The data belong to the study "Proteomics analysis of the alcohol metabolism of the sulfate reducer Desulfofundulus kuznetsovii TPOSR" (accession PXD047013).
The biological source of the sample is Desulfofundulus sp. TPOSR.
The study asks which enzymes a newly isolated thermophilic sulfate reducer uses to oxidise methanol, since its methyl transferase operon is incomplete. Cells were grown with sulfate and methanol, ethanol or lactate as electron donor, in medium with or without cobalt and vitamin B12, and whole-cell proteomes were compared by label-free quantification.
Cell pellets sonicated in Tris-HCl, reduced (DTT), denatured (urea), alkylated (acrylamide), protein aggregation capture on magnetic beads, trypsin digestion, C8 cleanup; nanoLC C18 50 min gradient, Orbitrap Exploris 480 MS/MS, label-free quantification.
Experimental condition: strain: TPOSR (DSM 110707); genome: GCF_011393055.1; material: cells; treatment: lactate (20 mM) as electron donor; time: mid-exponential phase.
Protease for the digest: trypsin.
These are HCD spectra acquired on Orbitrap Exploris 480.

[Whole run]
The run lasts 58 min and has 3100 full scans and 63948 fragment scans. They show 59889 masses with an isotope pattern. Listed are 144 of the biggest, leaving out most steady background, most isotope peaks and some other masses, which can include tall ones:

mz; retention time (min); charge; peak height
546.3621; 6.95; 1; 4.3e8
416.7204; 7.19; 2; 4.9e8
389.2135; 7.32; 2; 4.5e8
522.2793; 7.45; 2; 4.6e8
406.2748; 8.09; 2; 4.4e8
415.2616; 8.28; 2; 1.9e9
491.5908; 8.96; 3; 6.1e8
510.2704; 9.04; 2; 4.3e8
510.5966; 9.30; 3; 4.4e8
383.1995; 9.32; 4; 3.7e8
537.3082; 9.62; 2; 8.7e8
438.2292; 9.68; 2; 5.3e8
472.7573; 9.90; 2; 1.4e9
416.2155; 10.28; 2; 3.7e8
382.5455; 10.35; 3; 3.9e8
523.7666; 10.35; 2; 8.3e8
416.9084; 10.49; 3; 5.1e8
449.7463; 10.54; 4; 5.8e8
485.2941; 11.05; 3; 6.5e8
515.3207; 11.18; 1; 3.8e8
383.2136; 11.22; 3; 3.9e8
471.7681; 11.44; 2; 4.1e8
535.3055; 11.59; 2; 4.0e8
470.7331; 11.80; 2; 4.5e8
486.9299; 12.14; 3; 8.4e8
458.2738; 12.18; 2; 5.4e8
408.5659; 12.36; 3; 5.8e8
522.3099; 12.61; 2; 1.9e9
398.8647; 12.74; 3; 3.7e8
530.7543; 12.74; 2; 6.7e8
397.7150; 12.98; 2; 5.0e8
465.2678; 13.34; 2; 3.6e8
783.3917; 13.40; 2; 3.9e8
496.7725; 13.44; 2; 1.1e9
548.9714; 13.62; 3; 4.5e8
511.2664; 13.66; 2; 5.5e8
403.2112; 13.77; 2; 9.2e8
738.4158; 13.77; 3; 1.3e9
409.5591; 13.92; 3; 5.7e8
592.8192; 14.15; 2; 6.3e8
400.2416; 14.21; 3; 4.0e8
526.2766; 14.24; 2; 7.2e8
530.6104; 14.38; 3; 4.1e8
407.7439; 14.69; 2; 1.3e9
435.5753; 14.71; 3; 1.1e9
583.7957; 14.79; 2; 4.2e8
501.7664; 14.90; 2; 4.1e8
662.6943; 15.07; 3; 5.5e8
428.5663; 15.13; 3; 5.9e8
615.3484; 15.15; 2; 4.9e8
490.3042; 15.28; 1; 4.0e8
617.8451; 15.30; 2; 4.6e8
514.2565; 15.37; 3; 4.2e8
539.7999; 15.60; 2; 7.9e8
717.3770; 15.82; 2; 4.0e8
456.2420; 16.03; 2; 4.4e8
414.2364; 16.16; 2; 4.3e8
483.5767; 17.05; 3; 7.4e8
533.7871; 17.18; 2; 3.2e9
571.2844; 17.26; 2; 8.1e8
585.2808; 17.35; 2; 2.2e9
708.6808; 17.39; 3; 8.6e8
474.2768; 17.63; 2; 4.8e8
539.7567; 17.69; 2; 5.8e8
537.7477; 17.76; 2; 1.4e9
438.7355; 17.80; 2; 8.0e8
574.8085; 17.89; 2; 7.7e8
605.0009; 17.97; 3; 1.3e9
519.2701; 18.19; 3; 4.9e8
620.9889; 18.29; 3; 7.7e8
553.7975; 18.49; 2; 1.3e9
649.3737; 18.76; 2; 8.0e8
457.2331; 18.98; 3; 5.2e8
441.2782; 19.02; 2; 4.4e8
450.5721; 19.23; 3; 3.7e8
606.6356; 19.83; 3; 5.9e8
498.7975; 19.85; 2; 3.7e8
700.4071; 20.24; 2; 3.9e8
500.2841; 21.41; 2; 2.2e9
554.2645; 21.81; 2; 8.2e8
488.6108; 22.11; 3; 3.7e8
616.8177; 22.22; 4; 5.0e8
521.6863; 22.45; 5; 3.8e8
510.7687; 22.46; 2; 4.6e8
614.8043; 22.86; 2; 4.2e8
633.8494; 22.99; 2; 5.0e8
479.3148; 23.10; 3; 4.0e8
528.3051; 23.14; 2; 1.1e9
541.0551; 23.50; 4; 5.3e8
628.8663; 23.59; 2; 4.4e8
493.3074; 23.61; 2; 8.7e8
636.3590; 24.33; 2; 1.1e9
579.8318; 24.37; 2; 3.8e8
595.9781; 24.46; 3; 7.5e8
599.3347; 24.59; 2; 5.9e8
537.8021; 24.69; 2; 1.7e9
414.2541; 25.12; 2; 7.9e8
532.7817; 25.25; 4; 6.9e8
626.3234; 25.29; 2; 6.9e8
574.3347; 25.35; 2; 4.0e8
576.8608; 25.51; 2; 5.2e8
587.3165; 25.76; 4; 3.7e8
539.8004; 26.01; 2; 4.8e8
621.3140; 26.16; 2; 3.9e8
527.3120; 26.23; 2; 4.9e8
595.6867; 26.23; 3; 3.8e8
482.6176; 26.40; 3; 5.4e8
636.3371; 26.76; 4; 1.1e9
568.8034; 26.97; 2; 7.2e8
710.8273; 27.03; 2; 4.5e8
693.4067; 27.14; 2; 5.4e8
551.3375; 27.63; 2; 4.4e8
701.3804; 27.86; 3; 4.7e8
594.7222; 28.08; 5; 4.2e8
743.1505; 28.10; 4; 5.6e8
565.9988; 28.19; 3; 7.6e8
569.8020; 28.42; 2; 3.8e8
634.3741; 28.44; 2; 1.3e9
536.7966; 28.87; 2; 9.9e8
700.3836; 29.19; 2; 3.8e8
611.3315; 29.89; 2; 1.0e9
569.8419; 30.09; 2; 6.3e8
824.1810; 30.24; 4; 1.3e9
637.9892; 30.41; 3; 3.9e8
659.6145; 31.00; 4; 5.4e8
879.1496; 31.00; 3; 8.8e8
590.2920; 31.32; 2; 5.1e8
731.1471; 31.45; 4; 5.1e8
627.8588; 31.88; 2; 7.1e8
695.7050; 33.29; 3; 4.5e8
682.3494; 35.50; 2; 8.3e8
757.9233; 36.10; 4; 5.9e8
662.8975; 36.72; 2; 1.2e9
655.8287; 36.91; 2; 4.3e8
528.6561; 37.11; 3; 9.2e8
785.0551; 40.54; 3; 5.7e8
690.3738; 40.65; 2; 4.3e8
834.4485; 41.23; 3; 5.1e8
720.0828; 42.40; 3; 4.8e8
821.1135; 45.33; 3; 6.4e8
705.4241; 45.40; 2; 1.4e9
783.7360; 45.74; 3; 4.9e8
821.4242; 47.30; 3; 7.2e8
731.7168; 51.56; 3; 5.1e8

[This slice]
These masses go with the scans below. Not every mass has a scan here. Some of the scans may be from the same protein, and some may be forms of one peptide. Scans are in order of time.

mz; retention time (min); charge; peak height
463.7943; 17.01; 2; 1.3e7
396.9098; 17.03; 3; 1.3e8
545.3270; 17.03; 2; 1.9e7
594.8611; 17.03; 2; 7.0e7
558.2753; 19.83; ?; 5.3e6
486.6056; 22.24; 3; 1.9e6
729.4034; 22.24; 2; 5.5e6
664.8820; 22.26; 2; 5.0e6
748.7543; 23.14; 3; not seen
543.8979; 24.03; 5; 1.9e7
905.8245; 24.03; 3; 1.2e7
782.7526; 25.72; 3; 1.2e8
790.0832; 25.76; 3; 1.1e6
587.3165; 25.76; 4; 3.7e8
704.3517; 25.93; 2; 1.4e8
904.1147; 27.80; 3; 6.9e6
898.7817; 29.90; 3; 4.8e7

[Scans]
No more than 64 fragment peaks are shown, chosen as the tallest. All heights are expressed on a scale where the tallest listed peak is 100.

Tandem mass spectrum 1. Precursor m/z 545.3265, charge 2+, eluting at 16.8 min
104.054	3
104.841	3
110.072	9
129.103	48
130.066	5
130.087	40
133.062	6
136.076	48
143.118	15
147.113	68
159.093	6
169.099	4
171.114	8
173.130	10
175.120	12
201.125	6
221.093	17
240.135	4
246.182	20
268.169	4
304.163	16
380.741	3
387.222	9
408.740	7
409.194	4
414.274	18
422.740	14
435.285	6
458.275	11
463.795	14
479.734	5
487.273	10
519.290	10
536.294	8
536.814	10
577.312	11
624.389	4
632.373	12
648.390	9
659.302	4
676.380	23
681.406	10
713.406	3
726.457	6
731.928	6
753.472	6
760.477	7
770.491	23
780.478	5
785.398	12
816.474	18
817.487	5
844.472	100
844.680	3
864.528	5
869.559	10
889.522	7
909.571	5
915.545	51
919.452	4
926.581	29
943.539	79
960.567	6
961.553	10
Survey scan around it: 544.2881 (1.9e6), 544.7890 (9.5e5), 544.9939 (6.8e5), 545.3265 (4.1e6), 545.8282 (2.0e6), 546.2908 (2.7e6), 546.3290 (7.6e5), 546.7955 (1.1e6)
Peptide call: YGVTRVPAVK
Posterior probability: 99%
Protein: Aldehyde:ferredoxin oxidoreductase (SAMN02745219_01163, A0A1M6EA57, Desulfofundulus thermosubterraneus)
Ions assigned: 147.113 is y(1), 246.182 is y(2), 414.274 is y(4), 770.491 is y(7), 869.559 is y(8), 435.285 is y(8)^2, 926.581 is y(9), 463.795 is y(9)^2, 221.093 is b(2), 577.312 is b(5), 676.380 is b(6), 387.222 is b(7)^2, 844.472 is b(8), 422.740 is b(8)^2, 943.539 is b(9), 129.103 is y(1)-H2O, 130.087 is y(1)-NH3, 753.472 is y(7)-NH3, 648.390 is a(6), 816.474 is a(8), 915.545 is a(9), 536.814 is parent-NH3^2, 143.118 is int(AV-CO), 169.099 is int(PA), 171.114 is int(AV), 173.130 is int(VT-CO), 201.125 is int(VT), 268.169 is int(VPA), 136.076 is imm Y

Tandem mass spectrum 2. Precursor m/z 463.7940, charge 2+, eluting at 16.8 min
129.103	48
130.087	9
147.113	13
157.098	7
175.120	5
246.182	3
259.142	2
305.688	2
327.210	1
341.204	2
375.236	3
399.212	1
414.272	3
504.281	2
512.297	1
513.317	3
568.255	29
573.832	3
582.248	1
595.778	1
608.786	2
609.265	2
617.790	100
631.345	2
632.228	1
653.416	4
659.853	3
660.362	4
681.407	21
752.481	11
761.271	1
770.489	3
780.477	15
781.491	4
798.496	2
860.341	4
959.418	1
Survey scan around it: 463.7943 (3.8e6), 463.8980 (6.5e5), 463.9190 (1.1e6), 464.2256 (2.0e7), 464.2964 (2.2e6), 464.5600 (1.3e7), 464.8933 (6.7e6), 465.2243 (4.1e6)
Against scan 1, this peptide measures about 163.07 Da lighter. The two peak together, so the shorter may have broken off the longer in the ion source. The peaks in common include that scan's y(1), y(2), y(4) and y(7). Shifted by that mass, divided by the ion's charge: that scan's b(6) to 513.317 (b(5) here), b(7)^2 to 305.688 (b(6)^2 here), b(8) to 681.407 (b(7) here), b(8)^2 to 341.204 (b(7)^2 here), b(9) to 780.477 (b(8) here).
Peptide call: GVTRVPAVK
Posterior probability: 99%
Protein: Aldehyde:ferredoxin oxidoreductase (SAMN02745219_01163, A0A1M6EA57, Desulfofundulus thermosubterraneus)
Ions assigned: 147.113 is y(1), 246.182 is y(2), 414.272 is y(4), 770.489 is y(7), 157.098 is b(2), 513.317 is b(5), 305.688 is b(6)^2, 681.407 is b(7), 341.204 is b(7)^2, 780.477 is b(8), 130.087 is y(1)-NH3, 752.481 is y(7)-H2O, 129.103 is a(2), 653.416 is a(7)

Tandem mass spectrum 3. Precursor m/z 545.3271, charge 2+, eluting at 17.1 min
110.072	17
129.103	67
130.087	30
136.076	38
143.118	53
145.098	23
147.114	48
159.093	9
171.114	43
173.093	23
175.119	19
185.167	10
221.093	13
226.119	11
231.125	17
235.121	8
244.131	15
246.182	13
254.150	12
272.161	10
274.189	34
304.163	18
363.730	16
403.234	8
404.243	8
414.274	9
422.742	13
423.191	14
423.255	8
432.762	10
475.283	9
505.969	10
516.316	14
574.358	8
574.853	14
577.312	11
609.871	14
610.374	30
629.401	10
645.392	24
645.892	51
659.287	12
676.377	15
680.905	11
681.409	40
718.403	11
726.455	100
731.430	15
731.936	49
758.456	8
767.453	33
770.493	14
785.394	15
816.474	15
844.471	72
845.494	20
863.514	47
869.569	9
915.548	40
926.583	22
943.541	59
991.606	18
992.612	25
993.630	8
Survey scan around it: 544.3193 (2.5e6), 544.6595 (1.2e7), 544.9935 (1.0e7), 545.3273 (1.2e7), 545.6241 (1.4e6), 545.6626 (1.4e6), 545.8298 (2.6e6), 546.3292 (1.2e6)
The same precursor as scan 1 and at about the same time. Shared peaks include that scan's b(8)^2, b(9), y(1), y(2), y(4), y(7), y(8) and y(9).
Peptide call: YGVTRVPAVK
Posterior probability: 99%
Protein: Aldehyde:ferredoxin oxidoreductase (SAMN02745219_01163, A0A1M6EA57, Desulfofundulus thermosubterraneus)
Ions assigned: 147.114 is y(1), 246.182 is y(2), 414.274 is y(4), 770.493 is y(7), 869.569 is y(8), 926.583 is y(9), 221.093 is b(2), 577.312 is b(5), 676.377 is b(6), 844.471 is b(8), 422.742 is b(8)^2, 943.541 is b(9), 129.103 is y(1)-H2O, 130.087 is y(1)-NH3, 816.474 is a(8), 915.548 is a(9), 136.076 is imm Y

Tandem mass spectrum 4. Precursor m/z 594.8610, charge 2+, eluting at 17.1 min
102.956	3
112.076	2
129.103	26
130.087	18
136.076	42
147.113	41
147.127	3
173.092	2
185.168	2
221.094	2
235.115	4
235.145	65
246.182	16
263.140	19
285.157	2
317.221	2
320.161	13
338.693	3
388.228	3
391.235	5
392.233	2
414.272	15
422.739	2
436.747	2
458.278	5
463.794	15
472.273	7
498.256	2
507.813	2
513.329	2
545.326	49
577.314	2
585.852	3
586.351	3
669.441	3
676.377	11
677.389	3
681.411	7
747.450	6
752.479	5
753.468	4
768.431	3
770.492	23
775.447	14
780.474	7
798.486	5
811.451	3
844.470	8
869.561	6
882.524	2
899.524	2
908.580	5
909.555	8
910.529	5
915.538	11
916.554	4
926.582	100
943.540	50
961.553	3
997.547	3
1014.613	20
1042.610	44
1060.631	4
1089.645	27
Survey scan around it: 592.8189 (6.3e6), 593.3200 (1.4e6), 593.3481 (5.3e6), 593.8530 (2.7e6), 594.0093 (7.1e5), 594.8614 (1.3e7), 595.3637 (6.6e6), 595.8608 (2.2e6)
Relative to scan 3, the neutral mass is about 99.07 Da heavier. The two peak together, so the shorter may have broken off the longer in the ion source. The peaks in common include that scan's y(1), y(2), y(4), y(7), y(8) and y(9). Moved by the same mass, divided by the ion's charge: that scan's b(2) to 320.161 (b(3) here), b(5) to 676.377 (b(6) here), b(6) to 775.447 (b(7) here), b(8) to 943.540 (b(9) here), b(8)^2 to 472.273 (b(9)^2 here).
Peptide call: VYGVTRVPAVK
Posterior probability: 99%
Protein: Aldehyde:ferredoxin oxidoreductase (SAMN02745219_01163, A0A1M6EA57, Desulfofundulus thermosubterraneus)
Ions assigned: 147.113 is y(1), 246.182 is y(2), 317.221 is y(3), 414.272 is y(4), 669.441 is y(6), 770.492 is y(7), 869.561 is y(8), 926.582 is y(9), 463.794 is y(9)^2, 1089.645 is y(10), 545.326 is y(10)^2, 263.140 is b(2), 320.161 is b(3), 676.377 is b(6), 338.693 is b(6)^2, 775.447 is b(7), 388.228 is b(7)^2, 943.540 is b(9), 472.273 is b(9)^2, 1042.610 is b(10), 129.103 is y(1)-H2O, 130.087 is y(1)-NH3, 752.479 is y(7)-H2O, 753.468 is y(7)-NH3, 908.580 is y(9)-H2O, 909.555 is y(9)-NH3, 235.145 is a(2), 747.450 is a(7), 915.538 is a(9), 1014.613 is a(10), 585.852 is parent-H2O^2, 586.351 is parent-NH3^2, 221.094 is int(YG), 136.076 is imm Y

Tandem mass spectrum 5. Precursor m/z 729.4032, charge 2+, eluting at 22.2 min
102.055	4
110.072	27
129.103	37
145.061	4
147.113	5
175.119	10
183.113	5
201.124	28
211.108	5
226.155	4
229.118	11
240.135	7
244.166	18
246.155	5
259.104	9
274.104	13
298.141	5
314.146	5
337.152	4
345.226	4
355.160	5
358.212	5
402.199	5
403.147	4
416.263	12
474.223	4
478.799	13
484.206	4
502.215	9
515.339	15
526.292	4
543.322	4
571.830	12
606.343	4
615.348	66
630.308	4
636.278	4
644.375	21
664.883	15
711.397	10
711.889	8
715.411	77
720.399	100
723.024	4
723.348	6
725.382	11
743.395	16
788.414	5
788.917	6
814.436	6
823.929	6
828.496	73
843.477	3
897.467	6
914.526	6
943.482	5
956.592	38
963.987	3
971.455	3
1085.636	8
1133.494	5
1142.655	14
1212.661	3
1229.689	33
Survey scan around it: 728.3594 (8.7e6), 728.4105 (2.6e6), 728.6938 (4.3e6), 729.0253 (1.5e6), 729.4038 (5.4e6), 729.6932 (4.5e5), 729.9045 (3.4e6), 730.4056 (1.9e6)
Peptide call: EVSGEKLAEVAVAR
Posterior probability: 99%
Protein: Aldehyde:ferredoxin oxidoreductase (SAMN02745219_01163, A0A1M6EA57, Desulfofundulus thermosubterraneus)
Ions assigned: 175.119 is y(1), 246.155 is y(2), 345.226 is y(3), 416.263 is y(4), 644.375 is y(6), 715.411 is y(7), 358.212 is y(7)^2, 828.496 is y(8), 956.592 is y(9), 478.799 is y(9)^2, 1085.636 is y(10), 543.322 is y(10)^2, 1142.655 is y(11), 571.830 is y(11)^2, 1229.689 is y(12), 615.348 is y(12)^2, 664.883 is y(13)^2, 229.118 is b(2), 502.215 is b(5), 630.308 is b(6), 743.395 is b(7), 814.436 is b(8), 943.482 is b(9), 1212.661 is b(12), 606.343 is y(12)-H2O^2, 211.108 is b(2)-H2O, 298.141 is b(3)-H2O, 355.160 is b(4)-H2O, 484.206 is b(5)-H2O, 725.382 is b(7)-H2O, 102.055 is a(1), 201.124 is a(2), 474.223 is a(5), 720.399 is parent-H2O^2, 145.061 is int(SG), 274.104 is int(SGE), 402.199 is int(SGEK)

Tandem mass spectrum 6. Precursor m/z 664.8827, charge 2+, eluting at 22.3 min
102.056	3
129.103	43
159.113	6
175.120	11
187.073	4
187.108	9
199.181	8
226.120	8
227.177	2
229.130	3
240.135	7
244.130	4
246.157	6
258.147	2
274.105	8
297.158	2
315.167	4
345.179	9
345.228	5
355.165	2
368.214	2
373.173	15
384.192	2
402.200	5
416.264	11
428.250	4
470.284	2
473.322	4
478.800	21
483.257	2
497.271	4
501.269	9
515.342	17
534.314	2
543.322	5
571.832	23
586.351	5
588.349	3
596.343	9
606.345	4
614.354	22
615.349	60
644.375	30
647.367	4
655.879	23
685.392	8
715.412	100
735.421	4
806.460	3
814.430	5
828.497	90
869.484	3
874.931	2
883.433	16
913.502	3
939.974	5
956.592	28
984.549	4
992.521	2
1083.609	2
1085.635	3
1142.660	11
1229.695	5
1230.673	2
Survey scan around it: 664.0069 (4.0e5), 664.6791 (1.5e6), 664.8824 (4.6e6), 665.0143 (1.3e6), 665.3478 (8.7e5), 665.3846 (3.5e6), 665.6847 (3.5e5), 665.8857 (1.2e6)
Against scan 5, the neutral mass is about 129.04 Da lighter. The two peak together, so the shorter may have broken off the longer in the ion source. Recurring here: that scan's y(9), y(9)^2, y(10), y(10)^2, y(11), y(11)^2, y(12) and y(12)^2. Shifted by that mass: scan 5's b(5) to 373.173 (b(4) here), b(6) to 501.269 (b(5) here), b(7) to 614.354 (b(6) here), b(8) to 685.392 (b(7) here), b(9) to 814.430 (b(8) here).
Peptide call: VSGEKLAEVAVAR
Posterior probability: 99%
Protein: Aldehyde:ferredoxin oxidoreductase (SAMN02745219_01163, A0A1M6EA57, Desulfofundulus thermosubterraneus)
Ions assigned: 175.120 is y(1), 246.157 is y(2), 345.228 is y(3), 416.264 is y(4), 644.375 is y(6), 715.412 is y(7), 828.497 is y(8), 956.592 is y(9), 478.800 is y(9)^2, 1085.635 is y(10), 543.322 is y(10)^2, 1142.660 is y(11), 571.832 is y(11)^2, 1229.695 is y(12), 615.349 is y(12)^2, 187.108 is b(2), 244.130 is b(3), 373.173 is b(4), 501.269 is b(5), 614.354 is b(6), 685.392 is b(7), 814.430 is b(8), 913.502 is b(9), 984.549 is b(10), 1083.609 is b(11), 229.130 is y(2)-NH3, 470.284 is y(9)-NH3^2, 534.314 is y(10)-H2O^2, 606.345 is y(12)-H2O^2, 226.120 is b(3)-H2O, 355.165 is b(4)-H2O, 483.257 is b(5)-H2O, 596.343 is b(6)-H2O, 159.113 is a(2), 345.179 is a(4), 655.879 is parent-H2O^2, 187.073 is int(GE), 240.135 is int(EK-H2O), 258.147 is int(EK), 274.105 is int(SGE), 297.158 is int(GEK-H2O), 315.167 is int(GEK), 402.200 is int(SGEK), 428.250 is int(GEKL), 102.056 is imm E

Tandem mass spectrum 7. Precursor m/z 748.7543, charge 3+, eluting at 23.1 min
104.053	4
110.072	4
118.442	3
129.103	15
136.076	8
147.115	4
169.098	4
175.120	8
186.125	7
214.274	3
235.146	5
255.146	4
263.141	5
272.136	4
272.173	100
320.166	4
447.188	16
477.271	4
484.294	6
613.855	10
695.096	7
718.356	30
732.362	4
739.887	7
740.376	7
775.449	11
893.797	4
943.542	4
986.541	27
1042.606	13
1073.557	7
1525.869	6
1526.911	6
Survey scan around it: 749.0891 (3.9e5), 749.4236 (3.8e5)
Peptide call: VYGVTRVPAVKGQGIPAYDPR via the M+1 peak
Posterior probability: 90%
Protein: Aldehyde:ferredoxin oxidoreductase (SAMN02745219_01163, A0A1M6EA57, Desulfofundulus thermosubterraneus)
Ions assigned: 175.120 is y(1), 272.173 is y(2), 718.356 is y(6), 263.141 is b(2), 320.166 is b(3), 775.449 is b(7), 943.542 is b(9), 1042.606 is b(10), 986.541 is b(19)^2, 255.146 is y(2)-NH3, 235.146 is a(2), 169.098 is int(PA), 186.125 is int(KG), 447.188 is int(PAYD), 136.076 is imm Y

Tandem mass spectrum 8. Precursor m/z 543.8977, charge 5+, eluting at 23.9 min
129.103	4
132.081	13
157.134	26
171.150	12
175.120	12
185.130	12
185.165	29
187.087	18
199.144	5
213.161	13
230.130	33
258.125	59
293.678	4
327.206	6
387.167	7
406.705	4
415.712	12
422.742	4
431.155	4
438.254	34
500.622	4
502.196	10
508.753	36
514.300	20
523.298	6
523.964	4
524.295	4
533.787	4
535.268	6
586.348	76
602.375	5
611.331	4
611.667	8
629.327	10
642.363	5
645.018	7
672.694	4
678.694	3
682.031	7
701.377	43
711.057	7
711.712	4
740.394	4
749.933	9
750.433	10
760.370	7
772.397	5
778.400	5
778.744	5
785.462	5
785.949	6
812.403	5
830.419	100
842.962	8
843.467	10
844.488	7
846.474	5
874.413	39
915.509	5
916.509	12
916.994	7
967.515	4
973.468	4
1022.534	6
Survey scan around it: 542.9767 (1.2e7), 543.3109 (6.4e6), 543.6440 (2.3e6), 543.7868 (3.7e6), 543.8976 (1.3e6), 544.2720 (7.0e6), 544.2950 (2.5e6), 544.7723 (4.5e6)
Peptide call: AIVVDSPTTFDAPVKEPERFKAAAR
Posterior probability: 90%
Protein: Aldehyde:ferredoxin oxidoreductase (SAMN02745219_01163, A0A1M6EA57, Desulfofundulus thermosubterraneus)
Ions assigned: 175.120 is y(1), 523.298 is y(9)^2, 749.933 is y(13)^2, 785.462 is y(14)^2, 523.964 is y(14)^3, 842.962 is y(15)^2, 916.509 is y(16)^2, 611.331 is y(16)^3, 645.018 is y(17)^3, 678.694 is y(18)^3, 711.057 is y(19)^3, 778.400 is y(21)^3, 185.130 is b(2), 514.300 is y(9)-H2O^2, 157.134 is a(2), 524.295 is y(14)^3 iso1, 611.667 is y(16)^3 iso1, 750.433 is y(13)^2 iso1, 843.467 is y(15)^2 iso1

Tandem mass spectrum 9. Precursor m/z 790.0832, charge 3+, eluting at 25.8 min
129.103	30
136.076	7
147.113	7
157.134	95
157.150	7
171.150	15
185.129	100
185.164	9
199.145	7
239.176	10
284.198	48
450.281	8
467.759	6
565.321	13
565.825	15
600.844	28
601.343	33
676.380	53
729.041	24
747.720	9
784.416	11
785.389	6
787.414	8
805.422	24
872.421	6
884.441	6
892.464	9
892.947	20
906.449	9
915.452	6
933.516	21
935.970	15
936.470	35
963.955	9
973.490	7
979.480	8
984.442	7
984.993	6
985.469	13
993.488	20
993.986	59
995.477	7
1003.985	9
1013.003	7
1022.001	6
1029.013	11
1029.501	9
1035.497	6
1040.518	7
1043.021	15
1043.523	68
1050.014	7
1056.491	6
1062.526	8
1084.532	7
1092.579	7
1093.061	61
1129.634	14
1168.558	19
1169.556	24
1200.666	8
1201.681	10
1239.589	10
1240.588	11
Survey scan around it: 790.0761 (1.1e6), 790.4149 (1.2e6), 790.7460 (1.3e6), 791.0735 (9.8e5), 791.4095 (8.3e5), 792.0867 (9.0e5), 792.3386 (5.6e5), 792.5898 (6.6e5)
Peptide call: not identified

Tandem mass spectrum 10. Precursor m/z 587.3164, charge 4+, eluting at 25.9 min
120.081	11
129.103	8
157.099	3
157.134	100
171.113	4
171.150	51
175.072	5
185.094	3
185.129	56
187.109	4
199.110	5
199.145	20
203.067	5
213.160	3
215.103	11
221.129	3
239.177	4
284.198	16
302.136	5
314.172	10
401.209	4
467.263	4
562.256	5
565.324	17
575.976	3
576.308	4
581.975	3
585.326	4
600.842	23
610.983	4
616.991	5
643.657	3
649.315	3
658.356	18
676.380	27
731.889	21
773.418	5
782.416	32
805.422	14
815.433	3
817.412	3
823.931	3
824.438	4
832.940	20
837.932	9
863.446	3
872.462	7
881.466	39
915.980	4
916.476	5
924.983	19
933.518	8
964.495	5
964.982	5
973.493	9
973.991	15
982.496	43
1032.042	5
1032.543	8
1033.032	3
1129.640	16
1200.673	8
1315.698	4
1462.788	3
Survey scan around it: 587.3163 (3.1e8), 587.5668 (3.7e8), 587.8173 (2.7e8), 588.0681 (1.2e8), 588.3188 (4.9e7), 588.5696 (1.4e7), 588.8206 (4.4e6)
Compared with scan 8, this peptide measures about 369.22 Da lighter. The peaks in common include scan 8's b(2). Moved by the same mass, divided by the ion's charge: that scan's y(13)^2 to 565.324 (y(9)^2 here), y(14)^2 to 600.842 (y(10)^2 here), y(15)^2 to 658.356 (y(11)^2 here), y(16)^2 to 731.889 (y(12)^2 here).
Peptide call: AIVVDSPTTFDAPVKEPERFK
Posterior probability: 99%
Protein: Aldehyde:ferredoxin oxidoreductase (SAMN02745219_01163, A0A1M6EA57, Desulfofundulus thermosubterraneus)
Ions assigned: 676.380 is y(5), 805.422 is y(6), 933.518 is y(7), 467.263 is y(7)^2, 1129.640 is y(9), 565.324 is y(9)^2, 1200.673 is y(10), 600.842 is y(10)^2, 1315.698 is y(11), 658.356 is y(11)^2, 731.889 is y(12)^2, 782.416 is y(13)^2, 832.940 is y(14)^2, 881.466 is y(15)^2, 924.983 is y(16)^2, 616.991 is y(16)^3, 982.496 is y(17)^2, 185.129 is b(2), 284.198 is b(3), 585.326 is b(6), 129.103 is y(1)-H2O, 823.931 is y(14)-H2O^2, 872.462 is y(15)-H2O^2, 915.980 is y(16)-H2O^2, 973.493 is y(17)-H2O^2, 973.991 is y(17)-NH3^2, 157.134 is a(2), 157.099 is int(SP-CO), 171.113 is int(PT-CO), 171.150 is int(VV-CO), 175.072 is int(DS-CO), 185.094 is int(SP), 187.109 is int(VD-CO), 199.110 is int(PT), 199.145 is int(VV), 203.067 is int(DS), 213.160 is int(IV), 215.103 is int(VD), 302.136 is int(VDS), 314.172 is int(VVD), 562.256 is int(PTTFD), 120.081 is imm F, 824.438 is y(14)-H2O^2 iso1, 916.476 is y(16)-H2O^2 iso1

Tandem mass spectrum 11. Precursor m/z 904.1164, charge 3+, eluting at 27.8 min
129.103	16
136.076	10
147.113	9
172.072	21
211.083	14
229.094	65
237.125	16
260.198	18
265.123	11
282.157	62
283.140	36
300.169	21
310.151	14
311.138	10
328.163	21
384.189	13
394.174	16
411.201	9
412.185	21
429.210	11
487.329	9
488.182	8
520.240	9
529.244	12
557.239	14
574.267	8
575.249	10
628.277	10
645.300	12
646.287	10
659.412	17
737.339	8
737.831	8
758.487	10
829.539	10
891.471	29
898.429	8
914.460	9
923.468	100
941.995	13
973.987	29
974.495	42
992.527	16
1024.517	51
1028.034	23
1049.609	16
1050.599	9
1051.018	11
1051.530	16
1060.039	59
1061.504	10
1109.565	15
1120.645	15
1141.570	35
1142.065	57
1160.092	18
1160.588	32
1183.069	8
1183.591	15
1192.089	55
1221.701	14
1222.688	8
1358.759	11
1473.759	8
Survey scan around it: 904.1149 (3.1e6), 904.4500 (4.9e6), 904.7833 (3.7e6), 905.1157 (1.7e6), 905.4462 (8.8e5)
Peptide call: GNGVTYATTPM[Oxidation]GADHTAGYAVTANILK
Posterior probability: 98%
Protein: Aldehyde:ferredoxin oxidoreductase (SAMN02745219_01163, A0A1M6EA57, Desulfofundulus thermosubterraneus)
Ions assigned: 147.113 is y(1), 260.198 is y(2), 487.329 is y(4), 659.412 is y(6), 758.487 is y(7), 1049.609 is y(10), 1120.645 is y(11), 1221.701 is y(12), 1358.759 is y(13), 1473.759 is y(14), 923.468 is y(18)^2, 973.987 is y(19)^2, 1024.517 is y(20)^2, 1060.039 is y(21)^2, 1141.570 is y(22)^2, 1192.089 is y(23)^2, 172.072 is b(2), 229.094 is b(3), 328.163 is b(4), 429.210 is b(5), 129.103 is y(1)-H2O, 891.471 is y(18)-CH4SO^2, 914.460 is y(18)-H2O^2, 941.995 is y(19)-CH4SO^2, 1028.034 is y(21)-CH4SO^2, 1051.018 is y(21)-H2O^2, 1051.530 is y(21)-NH3^2, 1109.565 is y(22)-CH4SO^2, 1160.092 is y(23)-CH4SO^2, 1183.069 is y(23)-H2O^2, 1183.591 is y(23)-NH3^2, 211.083 is b(3)-H2O, 310.151 is b(4)-H2O, 311.138 is b(4)-NH3, 411.201 is b(5)-H2O, 412.185 is b(5)-NH3, 574.267 is b(6)-H2O, 575.249 is b(6)-NH3, 645.300 is b(7)-H2O, 646.287 is b(7)-NH3, 300.169 is a(4), 898.429 is parent-NH3^3, 488.182 is int(PM[Oxidation]GAD), 136.076 is imm Y, 974.495 is y(19)^2 iso1, 1142.065 is y(22)^2 iso1, 1160.588 is y(23)-CH4SO^2 iso1

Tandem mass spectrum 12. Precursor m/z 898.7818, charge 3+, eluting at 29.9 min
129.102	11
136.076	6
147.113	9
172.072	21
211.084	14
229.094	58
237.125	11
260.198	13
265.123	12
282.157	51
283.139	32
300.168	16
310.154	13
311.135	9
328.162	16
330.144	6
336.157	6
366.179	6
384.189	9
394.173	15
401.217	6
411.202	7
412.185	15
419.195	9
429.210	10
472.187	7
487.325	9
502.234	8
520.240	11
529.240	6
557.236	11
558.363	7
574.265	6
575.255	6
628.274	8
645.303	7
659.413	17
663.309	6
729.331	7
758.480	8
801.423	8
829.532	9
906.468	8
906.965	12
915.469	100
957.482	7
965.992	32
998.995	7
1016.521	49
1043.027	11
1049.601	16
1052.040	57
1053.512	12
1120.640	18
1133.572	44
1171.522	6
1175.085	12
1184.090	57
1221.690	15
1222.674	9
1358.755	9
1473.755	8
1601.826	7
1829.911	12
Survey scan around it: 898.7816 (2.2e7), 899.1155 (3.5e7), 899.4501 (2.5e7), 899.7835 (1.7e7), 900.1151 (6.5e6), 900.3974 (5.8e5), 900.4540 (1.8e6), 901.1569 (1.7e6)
Compared with scan 11, the neutral mass is about 16.00 Da lighter. The peaks in common include scan 11's y(2), y(4), y(6), y(7), y(10), y(11), y(12) and y(13). Shifted by that mass, divided by the ion's charge: that scan's y(18)^2 to 915.469, y(19)^2 to 965.992, y(20)^2 to 1016.521, y(21)^2 to 1052.040, y(22)^2 to 1133.572.
Peptide call: GNGVTYATTPMGADHTAGYAVTANILK
Posterior probability: 99%
Protein: Aldehyde:ferredoxin oxidoreductase (SAMN02745219_01163, A0A1M6EA57, Desulfofundulus thermosubterraneus)
Ions assigned: 147.113 is y(1), 260.198 is y(2), 487.325 is y(4), 558.363 is y(5), 659.413 is y(6), 758.480 is y(7), 1049.601 is y(10), 1120.640 is y(11), 1221.690 is y(12), 1358.755 is y(13), 1601.826 is y(16), 801.423 is y(16)^2, 1829.911 is y(18), 915.469 is y(18)^2, 965.992 is y(19)^2, 1016.521 is y(20)^2, 1052.040 is y(21)^2, 1133.572 is y(22)^2, 1184.090 is y(23)^2, 172.072 is b(2), 229.094 is b(3), 328.162 is b(4), 429.210 is b(5), 663.309 is b(7), 129.102 is y(1)-H2O, 906.468 is y(18)-H2O^2, 906.965 is y(18)-NH3^2, 957.482 is y(19)-NH3^2, 1043.027 is y(21)-H2O^2, 1175.085 is y(23)-H2O^2, 211.084 is b(3)-H2O, 310.154 is b(4)-H2O, 311.135 is b(4)-NH3, 411.202 is b(5)-H2O, 412.185 is b(5)-NH3, 574.265 is b(6)-H2O, 575.255 is b(6)-NH3, 645.303 is b(7)-H2O, 300.168 is a(4), 401.217 is a(5), 336.157 is int(TYA), 472.187 is int(PMGAD), 136.076 is imm Y

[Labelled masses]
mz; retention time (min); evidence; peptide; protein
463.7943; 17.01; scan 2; GVTRVPAVK; Aldehyde:ferredoxin oxidoreductase (A0A1M6EA57)
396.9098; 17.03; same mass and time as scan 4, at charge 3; VYGVTRVPAVK; Aldehyde:ferredoxin oxidoreductase (A0A1M6EA57)
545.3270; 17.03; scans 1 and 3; YGVTRVPAVK; Aldehyde:ferredoxin oxidoreductase (A0A1M6EA57)
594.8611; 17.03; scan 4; VYGVTRVPAVK; Aldehyde:ferredoxin oxidoreductase (A0A1M6EA57)
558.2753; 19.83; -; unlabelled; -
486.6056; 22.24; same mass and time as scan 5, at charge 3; EVSGEKLAEVAVAR; Aldehyde:ferredoxin oxidoreductase (A0A1M6EA57)
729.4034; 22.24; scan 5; EVSGEKLAEVAVAR; Aldehyde:ferredoxin oxidoreductase (A0A1M6EA57)
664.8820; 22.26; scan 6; VSGEKLAEVAVAR; Aldehyde:ferredoxin oxidoreductase (A0A1M6EA57)
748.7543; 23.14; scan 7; VYGVTRVPAVKGQGIPAYDPR via the M+1 peak; Aldehyde:ferredoxin oxidoreductase (A0A1M6EA57)
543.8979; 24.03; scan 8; AIVVDSPTTFDAPVKEPERFKAAAR; Aldehyde:ferredoxin oxidoreductase (A0A1M6EA57)
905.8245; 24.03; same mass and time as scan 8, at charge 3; AIVVDSPTTFDAPVKEPERFKAAAR; Aldehyde:ferredoxin oxidoreductase (A0A1M6EA57)
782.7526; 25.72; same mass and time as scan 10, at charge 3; AIVVDSPTTFDAPVKEPERFK; Aldehyde:ferredoxin oxidoreductase (A0A1M6EA57)
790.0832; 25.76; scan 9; unlabelled; -
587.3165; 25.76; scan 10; AIVVDSPTTFDAPVKEPERFK; Aldehyde:ferredoxin oxidoreductase (A0A1M6EA57)
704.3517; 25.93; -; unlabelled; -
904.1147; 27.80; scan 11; GNGVTYATTPM[Oxidation]GADHTAGYAVTANILK; Aldehyde:ferredoxin oxidoreductase (A0A1M6EA57)
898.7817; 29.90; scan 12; GNGVTYATTPMGADHTAGYAVTANILK; Aldehyde:ferredoxin oxidoreductase (A0A1M6EA57)

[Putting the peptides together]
- Scans 1, 2, 3, 4, 5, 6, 7, 8, 10, 11 and 12: 9 peptides of Aldehyde:ferredoxin oxidoreductase (SAMN02745219_01163, A0A1M6EA57, Desulfofundulus thermosubterraneus). These scans cover residues 201-225, 274-287, 403-423 and 427-453 of its 576 residues.